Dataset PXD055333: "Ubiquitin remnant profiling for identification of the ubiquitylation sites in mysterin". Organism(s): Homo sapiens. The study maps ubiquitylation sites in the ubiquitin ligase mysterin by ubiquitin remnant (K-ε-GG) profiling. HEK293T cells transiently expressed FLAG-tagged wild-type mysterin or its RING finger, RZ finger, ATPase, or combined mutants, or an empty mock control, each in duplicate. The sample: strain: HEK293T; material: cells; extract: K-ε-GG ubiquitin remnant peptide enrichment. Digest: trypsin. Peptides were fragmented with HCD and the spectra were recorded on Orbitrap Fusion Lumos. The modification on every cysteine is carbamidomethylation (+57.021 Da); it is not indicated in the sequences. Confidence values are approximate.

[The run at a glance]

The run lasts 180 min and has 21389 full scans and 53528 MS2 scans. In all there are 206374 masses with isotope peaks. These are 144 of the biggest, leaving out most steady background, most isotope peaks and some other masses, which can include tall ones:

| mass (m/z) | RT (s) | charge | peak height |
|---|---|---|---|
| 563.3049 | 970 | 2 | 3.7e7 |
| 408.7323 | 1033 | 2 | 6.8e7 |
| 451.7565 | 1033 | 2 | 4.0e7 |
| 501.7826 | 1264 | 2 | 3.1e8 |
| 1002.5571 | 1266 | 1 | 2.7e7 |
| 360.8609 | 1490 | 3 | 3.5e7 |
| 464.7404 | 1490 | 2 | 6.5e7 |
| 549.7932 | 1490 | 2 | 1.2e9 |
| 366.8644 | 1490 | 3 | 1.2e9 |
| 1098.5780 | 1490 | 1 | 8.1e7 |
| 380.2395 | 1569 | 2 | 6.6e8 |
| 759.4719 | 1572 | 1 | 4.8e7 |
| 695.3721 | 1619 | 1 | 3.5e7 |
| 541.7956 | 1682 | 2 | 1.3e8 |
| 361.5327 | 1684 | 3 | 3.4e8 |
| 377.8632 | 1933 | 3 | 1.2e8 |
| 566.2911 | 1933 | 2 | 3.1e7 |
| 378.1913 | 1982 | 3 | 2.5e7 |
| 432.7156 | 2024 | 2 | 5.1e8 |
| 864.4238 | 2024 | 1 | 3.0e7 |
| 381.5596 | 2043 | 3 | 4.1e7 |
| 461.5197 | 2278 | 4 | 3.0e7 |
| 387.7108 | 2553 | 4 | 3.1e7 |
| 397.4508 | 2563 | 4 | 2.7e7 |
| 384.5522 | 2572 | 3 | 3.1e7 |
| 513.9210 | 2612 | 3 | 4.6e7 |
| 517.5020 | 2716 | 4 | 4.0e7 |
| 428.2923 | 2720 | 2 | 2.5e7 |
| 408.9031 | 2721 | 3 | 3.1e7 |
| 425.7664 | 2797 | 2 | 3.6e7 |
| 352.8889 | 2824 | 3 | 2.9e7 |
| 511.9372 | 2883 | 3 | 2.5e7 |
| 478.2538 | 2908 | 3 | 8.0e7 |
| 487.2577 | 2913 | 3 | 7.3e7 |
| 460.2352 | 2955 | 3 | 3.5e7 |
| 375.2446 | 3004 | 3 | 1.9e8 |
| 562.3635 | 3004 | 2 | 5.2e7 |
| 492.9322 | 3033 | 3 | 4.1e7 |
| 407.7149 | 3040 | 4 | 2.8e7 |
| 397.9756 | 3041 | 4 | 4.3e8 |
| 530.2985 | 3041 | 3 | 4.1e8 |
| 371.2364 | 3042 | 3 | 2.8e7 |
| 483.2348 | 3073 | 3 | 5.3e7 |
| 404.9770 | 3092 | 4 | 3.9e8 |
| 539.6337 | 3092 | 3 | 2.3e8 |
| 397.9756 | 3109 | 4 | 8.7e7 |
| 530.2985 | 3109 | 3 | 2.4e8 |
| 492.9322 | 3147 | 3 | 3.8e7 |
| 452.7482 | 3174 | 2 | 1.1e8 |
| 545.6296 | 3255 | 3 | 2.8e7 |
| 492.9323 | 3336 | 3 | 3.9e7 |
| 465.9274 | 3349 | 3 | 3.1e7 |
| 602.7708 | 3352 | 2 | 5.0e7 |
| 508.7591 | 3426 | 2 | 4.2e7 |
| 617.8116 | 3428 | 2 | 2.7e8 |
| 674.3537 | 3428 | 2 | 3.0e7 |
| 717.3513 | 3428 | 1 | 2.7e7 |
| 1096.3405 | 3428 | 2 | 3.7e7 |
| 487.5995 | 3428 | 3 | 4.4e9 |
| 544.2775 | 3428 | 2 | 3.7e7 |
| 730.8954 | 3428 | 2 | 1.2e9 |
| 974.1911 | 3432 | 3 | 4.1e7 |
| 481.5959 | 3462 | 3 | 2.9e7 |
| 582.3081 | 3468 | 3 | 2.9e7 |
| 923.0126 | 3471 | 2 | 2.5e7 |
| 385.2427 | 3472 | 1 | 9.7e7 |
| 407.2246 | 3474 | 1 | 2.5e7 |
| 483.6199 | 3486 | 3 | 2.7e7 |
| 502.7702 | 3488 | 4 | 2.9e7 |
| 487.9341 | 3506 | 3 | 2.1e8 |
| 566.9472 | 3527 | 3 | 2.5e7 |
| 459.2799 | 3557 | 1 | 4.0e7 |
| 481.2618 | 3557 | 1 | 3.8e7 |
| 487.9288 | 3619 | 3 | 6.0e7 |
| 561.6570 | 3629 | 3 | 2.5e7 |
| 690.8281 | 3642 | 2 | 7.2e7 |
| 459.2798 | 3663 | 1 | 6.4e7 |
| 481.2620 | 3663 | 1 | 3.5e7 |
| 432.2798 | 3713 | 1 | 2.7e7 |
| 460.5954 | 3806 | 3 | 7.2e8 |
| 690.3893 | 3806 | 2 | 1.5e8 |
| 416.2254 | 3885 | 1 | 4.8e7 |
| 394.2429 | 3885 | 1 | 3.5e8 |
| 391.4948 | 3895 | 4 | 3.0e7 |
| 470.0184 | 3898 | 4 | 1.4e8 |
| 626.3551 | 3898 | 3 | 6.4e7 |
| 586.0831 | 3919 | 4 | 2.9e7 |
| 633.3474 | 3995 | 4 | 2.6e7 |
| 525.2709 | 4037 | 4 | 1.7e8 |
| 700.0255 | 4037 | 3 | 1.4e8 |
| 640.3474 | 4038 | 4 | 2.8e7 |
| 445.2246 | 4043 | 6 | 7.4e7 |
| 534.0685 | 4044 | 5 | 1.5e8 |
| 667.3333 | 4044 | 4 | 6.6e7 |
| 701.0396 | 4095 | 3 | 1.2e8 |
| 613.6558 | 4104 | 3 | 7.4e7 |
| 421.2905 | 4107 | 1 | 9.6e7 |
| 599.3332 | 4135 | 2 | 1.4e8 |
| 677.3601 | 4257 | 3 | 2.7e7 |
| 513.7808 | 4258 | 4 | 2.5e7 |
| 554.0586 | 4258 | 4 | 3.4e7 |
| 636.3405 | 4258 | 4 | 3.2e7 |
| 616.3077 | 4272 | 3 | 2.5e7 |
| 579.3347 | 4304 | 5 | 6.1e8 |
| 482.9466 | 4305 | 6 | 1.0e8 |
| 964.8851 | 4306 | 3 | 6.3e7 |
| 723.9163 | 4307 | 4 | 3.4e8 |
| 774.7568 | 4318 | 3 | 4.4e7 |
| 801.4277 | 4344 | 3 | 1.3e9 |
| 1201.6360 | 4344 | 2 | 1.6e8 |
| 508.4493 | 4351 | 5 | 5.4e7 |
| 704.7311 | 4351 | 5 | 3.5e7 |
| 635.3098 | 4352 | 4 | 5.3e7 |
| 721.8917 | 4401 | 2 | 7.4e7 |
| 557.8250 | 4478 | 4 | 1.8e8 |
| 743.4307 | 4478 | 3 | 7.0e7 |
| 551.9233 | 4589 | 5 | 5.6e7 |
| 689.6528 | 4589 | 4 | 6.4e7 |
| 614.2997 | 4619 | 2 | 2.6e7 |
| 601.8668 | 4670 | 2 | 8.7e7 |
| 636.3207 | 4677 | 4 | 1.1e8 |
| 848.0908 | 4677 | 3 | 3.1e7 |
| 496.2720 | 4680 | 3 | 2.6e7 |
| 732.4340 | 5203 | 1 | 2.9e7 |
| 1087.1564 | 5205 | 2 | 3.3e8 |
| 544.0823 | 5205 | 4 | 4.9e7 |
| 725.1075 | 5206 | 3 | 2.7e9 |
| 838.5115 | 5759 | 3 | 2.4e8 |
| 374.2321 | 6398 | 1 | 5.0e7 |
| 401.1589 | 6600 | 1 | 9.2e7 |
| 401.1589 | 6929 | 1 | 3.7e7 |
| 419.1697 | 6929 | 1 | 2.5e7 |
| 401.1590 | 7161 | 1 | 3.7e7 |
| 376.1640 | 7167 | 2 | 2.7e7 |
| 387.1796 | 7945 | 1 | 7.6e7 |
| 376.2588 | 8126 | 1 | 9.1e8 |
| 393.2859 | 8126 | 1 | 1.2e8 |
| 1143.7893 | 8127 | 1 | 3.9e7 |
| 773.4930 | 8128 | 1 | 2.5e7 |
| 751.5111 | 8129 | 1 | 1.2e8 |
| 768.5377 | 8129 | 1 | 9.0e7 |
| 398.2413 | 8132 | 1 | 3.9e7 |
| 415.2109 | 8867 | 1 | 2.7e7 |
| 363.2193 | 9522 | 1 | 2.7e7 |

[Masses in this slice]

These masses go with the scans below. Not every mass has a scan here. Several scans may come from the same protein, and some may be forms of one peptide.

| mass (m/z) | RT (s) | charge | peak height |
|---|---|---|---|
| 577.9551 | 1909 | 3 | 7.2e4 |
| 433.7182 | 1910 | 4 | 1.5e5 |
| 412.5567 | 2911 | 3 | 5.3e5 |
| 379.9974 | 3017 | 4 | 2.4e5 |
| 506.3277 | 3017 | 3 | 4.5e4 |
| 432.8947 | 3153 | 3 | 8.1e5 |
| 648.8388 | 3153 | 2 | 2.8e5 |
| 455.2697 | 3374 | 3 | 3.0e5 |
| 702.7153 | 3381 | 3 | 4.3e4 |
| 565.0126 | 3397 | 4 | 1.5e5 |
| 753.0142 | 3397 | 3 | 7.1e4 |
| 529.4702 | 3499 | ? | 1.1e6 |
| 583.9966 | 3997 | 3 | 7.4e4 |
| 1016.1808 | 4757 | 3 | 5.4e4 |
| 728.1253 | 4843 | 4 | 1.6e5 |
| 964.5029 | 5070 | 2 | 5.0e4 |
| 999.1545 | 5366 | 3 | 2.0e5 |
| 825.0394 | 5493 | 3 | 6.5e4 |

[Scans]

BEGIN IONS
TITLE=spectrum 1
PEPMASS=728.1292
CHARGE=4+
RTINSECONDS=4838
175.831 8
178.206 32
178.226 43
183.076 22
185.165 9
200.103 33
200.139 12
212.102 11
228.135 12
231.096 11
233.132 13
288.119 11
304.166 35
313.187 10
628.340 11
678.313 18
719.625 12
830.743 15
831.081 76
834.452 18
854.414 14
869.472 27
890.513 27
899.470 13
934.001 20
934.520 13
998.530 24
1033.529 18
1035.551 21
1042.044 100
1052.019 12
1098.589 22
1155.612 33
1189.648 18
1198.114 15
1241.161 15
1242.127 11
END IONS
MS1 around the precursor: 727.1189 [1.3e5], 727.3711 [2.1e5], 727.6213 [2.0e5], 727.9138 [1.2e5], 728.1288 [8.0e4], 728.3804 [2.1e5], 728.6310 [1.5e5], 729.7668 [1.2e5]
Identified fragments:
890.513  y_7+
1189.648  y_10+ +GEI
869.472  y_15++
934.001  y_16++ +E
998.530  y_17++ +E
1042.044  y_18++ +S
1098.589  y_19++ +I
1155.612  y_20++ +N
200.103  b_2+ +AQ
1033.529  y_18-NH3++
183.076  b_2-NH3+
200.139  internal-IN-CO
228.135  internal-IN
231.096  internal-TE
288.119  internal-TEG
Match: AQTEGINISEEALNHLGEIGTK[GG]TTLR
Match probability: 0.90
Source protein: RuvB-like 1 (RUVBL1, Q9Y265)

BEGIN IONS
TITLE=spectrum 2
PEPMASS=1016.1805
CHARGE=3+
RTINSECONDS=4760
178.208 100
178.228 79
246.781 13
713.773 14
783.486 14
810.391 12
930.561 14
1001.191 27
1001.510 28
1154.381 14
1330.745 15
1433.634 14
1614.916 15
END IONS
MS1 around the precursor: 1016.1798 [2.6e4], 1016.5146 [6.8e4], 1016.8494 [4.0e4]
Identified fragments:
783.486  y_6+
930.561  y_7+ +F
1330.745  y_11+
1433.634  b_14+
Match: YGGPPPDSVYSGQQPSVGTEIFVGK[GG]IPR
Match probability: 0.60
Source protein: Heterogeneous nuclear ribonucleoprotein Q (SYNCRIP, O60506), if the peptide is right

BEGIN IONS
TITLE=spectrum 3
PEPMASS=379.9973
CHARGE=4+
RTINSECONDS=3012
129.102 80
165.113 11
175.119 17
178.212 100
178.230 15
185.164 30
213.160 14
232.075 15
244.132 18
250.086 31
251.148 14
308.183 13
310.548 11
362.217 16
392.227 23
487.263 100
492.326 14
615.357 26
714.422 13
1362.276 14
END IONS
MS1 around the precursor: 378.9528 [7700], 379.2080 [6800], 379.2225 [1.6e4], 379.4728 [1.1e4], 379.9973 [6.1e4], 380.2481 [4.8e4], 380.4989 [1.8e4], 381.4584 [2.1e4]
Identified fragments:
175.119  y_1+ +R
487.263  y_5+
244.132  y_5++
615.357  y_6+ +K
308.183  y_6++
714.422  y_7+ +V
492.326  b_4+
362.217  b_3-NH3+
Match: KIHLVVLVKPSGAR
Match probability: 0.90
Source protein: Coxsackievirus and adenovirus receptor (CXADR, P78310)

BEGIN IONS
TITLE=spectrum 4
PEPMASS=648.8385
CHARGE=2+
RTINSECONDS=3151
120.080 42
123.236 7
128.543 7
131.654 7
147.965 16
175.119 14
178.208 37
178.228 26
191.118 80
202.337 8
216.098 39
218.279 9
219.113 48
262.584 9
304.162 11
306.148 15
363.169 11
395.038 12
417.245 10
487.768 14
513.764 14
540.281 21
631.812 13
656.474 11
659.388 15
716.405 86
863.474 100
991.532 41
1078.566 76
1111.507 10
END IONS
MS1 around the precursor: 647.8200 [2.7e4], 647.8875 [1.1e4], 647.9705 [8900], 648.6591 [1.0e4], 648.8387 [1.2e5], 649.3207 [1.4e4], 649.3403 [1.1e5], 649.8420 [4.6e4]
Identified fragments:
175.119  y_1+ +R
304.162  y_2+ +E
417.245  y_3+ +L
659.388  y_4+ +K[GG]
716.405  y_5+ +G
863.474  y_6+ +F
991.532  y_7+ +Q
1078.566  y_8+ +S
219.113  b_2+ +AF
306.148  b_3+ +S
191.118  a_2+
216.098  internal-SQ
363.169  internal-FSQ
120.080  immonium F
Match: AFSQFGK[GG]LER
Match probability: 0.99
Source protein: Heterogeneous nuclear ribonucleoprotein Q (SYNCRIP, O60506)

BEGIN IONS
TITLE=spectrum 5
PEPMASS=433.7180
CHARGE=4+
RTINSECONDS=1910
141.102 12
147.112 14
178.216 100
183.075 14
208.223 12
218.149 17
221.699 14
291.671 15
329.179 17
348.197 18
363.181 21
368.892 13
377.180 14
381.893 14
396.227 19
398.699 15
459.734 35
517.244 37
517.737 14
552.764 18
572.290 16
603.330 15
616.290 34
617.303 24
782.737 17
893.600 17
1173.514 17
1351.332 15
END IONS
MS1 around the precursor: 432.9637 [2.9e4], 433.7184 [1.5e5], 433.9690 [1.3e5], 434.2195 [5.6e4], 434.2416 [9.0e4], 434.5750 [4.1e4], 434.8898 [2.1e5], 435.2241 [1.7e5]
Identified fragments:
147.112  y_1+ +K
218.149  y_2+ +A
616.290  y_6+
459.734  y_9++ +SSK
517.244  y_10++ +D
552.764  y_11++ +A
329.179  y_3-H2O+
398.699  b_7-H2O++
Match: QGTK[GG]VADSSKGPDEAK
Match probability: 0.90
Source protein: Heterogeneous nuclear ribonucleoprotein Q (SYNCRIP, O60506)

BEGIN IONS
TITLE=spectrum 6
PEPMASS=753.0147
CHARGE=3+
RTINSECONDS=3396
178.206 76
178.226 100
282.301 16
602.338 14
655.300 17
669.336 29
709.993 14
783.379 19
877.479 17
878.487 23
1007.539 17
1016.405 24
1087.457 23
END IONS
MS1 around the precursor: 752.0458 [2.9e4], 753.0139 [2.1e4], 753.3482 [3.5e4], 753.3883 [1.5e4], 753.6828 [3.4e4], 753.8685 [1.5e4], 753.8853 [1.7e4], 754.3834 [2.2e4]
Identified fragments:
602.338  y_4+
878.487  y_6+ +YL
1007.539  y_7+ +E
1016.405  b_9+
1087.457  b_10+ +A
Match: NYHSGNDVEAYEYLNK[GG]AR
Match probability: 0.90
Source protein: NEDD8 ultimate buster 1 (NUB1, Q9Y5A7)

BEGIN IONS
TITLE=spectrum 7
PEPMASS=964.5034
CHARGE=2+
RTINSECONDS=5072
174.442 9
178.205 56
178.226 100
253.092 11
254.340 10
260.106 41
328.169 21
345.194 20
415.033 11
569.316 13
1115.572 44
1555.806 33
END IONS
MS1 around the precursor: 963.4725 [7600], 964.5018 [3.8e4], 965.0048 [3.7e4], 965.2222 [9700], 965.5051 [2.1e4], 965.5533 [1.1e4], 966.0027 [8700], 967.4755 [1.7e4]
Identified fragments:
1115.572  y_10+
1555.806  y_14+
260.106  b_3+ +MGA
569.316  b_6+ +IPV
328.169  internal-PVM
Match: MGAIPVMIPAQSK[GG]DGSIV
Match probability: 0.60
Source protein: Coxsackievirus and adenovirus receptor (CXADR, P78310), if the peptide is right

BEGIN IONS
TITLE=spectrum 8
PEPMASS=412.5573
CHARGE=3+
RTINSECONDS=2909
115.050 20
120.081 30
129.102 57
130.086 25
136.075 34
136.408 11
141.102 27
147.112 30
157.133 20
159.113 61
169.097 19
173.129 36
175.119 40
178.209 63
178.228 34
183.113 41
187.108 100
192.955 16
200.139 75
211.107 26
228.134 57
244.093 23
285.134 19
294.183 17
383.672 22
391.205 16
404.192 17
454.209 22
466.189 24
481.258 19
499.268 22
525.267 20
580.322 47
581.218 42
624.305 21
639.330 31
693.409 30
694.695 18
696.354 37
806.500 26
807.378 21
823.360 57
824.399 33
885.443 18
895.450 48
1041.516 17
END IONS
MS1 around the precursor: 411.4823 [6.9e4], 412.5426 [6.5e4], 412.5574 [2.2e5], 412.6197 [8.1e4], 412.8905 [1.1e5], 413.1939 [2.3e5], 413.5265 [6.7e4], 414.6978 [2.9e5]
Identified fragments:
147.112  y_1+ +K
294.183  y_2+ +F
454.209  y_3+ +C
696.354  y_4+ +K[GG]
824.399  y_5+ +Q
895.450  y_6+ +A
228.134  b_2+ +LN
129.102  y_1-H2O+
130.086  y_1-NH3+
807.378  y_5-NH3+
404.192  y_5-NH3++
211.107  b_2-NH3+
200.139  a_2+
120.081  immonium F
Match: LNLAQK[GG]CFK
Match probability: 0.99
Source protein: NEDD8 ultimate buster 1 (NUB1, Q9Y5A7)

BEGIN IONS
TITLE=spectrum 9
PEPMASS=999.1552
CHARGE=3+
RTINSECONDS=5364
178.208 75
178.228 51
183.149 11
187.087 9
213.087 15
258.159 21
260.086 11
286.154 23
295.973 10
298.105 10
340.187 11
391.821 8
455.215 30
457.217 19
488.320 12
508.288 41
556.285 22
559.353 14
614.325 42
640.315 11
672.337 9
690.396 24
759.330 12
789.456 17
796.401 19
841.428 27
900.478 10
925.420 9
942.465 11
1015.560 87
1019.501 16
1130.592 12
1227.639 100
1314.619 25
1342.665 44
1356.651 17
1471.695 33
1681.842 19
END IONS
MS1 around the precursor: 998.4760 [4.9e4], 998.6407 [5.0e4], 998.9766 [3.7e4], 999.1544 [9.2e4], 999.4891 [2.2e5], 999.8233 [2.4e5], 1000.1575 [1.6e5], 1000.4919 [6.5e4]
Identified fragments:
488.320  y_3+ +K[GG]VK
559.353  y_4+ +A
690.396  y_5+ +M
789.456  y_6+ +V
1015.560  y_8+ +PE
508.288  y_8++
1130.592  y_9+ +D
1227.639  y_10+ +P
614.325  y_10++
1342.665  y_11+ +D
1471.695  y_12+ +E
1681.842  y_14+ +PI
841.428  y_14++
286.154  b_2+ +VW
457.217  b_4+ +GN
556.285  b_5+ +V
942.465  b_9+
1314.619  b_12+ +WAD
796.401  b_8-NH3+
258.159  a_2+
213.087  internal-DP
340.187  internal-PIE
455.215  internal-DPIE
Match: VWGNVGTVEWADPIEDPDPEVMAK[GG]VK
Match probability: 0.99
Source protein: Heterogeneous nuclear ribonucleoprotein Q (SYNCRIP, O60506)

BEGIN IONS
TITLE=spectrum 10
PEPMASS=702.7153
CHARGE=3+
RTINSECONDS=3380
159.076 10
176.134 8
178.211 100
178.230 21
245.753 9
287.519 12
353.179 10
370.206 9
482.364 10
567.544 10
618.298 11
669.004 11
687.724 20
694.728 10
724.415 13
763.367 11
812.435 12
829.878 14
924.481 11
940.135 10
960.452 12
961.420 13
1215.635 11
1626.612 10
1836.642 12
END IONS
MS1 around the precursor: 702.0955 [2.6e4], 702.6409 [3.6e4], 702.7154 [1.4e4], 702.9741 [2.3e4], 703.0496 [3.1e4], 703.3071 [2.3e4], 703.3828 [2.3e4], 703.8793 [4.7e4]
Identified fragments:
724.415  y_7+
812.435  y_14++
370.206  b_3+ +QLQ
924.481  y_16-NH3++
353.179  b_3-NH3+
Match: QLQLGK[GG]TLEEQGVAHNVK
Match probability: 0.60
Source protein: NEDD8 ultimate buster 1 (NUB1, Q9Y5A7), if the peptide is right

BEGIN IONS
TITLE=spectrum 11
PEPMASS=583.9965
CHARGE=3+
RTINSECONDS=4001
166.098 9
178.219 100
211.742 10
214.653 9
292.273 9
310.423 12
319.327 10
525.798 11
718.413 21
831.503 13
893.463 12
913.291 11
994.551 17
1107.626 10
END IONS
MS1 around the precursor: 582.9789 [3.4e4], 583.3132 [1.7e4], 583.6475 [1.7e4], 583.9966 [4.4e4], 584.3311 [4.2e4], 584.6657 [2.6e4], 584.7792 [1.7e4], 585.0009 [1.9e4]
Identified fragments:
718.413  y_5+
831.503  y_6+ +L
994.551  y_7+ +Y
1107.626  y_8+ +L
Match: LNNTTVLYLK[GG]EVTK
Match probability: 0.85
Source protein: Ras-related GTP-binding protein C (RRAGC, Q9HB90) (or a close relative)

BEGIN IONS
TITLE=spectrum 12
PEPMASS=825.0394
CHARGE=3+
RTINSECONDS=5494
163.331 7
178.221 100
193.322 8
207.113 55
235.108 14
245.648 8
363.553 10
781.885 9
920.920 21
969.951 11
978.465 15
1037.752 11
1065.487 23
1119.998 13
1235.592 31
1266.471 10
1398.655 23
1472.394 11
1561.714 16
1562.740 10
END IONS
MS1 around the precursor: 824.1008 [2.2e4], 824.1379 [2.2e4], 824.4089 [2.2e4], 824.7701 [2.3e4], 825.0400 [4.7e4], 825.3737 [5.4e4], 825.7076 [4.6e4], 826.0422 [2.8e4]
Identified fragments:
1065.487  y_8+
1235.592  y_10+ +GL
1398.655  y_11+ +Y
1561.714  y_12+ +Y
969.951  y_15++ +VFM
1119.998  y_18++ +EGN
235.108  b_2+ +SF
207.113  a_2+
Match: SFEGNVFMYYGLSNFYQNHR
Match probability: 0.90
Source protein: Cell cycle control protein 50A (TMEM30A, Q9NV96)

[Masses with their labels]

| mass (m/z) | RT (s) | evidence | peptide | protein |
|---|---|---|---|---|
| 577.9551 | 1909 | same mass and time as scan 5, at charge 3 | QGTK[GG]VADSSKGPDEAK | SYNCRIP |
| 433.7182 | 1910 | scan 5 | QGTK[GG]VADSSKGPDEAK | SYNCRIP |
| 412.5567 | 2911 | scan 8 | LNLAQK[GG]CFK | NUB1 |
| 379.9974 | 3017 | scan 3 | KIHLVVLVKPSGAR | CXADR |
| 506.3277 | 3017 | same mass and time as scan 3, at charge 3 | KIHLVVLVKPSGAR | CXADR |
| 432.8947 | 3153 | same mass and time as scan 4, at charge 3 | AFSQFGK[GG]LER | SYNCRIP |
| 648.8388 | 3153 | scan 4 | AFSQFGK[GG]LER | SYNCRIP |
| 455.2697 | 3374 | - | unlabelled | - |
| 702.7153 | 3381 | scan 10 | QLQLGK[GG]TLEEQGVAHNVK (uncertain) | NUB1, if the peptide is right |
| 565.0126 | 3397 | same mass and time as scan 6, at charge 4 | NYHSGNDVEAYEYLNK[GG]AR | NUB1 |
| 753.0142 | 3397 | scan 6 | NYHSGNDVEAYEYLNK[GG]AR | NUB1 |
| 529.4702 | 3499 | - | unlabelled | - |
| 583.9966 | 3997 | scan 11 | LNNTTVLYLK[GG]EVTK | RRAGC (or a close relative) |
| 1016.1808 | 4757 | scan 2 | YGGPPPDSVYSGQQPSVGTEIFVGK[GG]IPR (uncertain) | SYNCRIP, if the peptide is right |
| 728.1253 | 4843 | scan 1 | AQTEGINISEEALNHLGEIGTK[GG]TTLR | RUVBL1 |
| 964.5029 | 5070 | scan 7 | MGAIPVMIPAQSK[GG]DGSIV (uncertain) | CXADR, if the peptide is right |
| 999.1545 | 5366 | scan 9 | VWGNVGTVEWADPIEDPDPEVMAK[GG]VK | SYNCRIP |
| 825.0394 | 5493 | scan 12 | SFEGNVFMYYGLSNFYQNHR | TMEM30A |

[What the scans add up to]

- Scans 4, 5 and 9: 3 peptides of Heterogeneous nuclear ribonucleoprotein Q (SYNCRIP, O60506). These scans cover residues 108-123, 313-338 and 357-366 of its 623 residues. Scan 2 may belong here too.
- Scans 6 and 8: 2 peptides of NEDD8 ultimate buster 1 (NUB1, Q9Y5A7). These scans cover residues 307-315 and 350-367 of its 615 residues. Scan 10 may belong here too.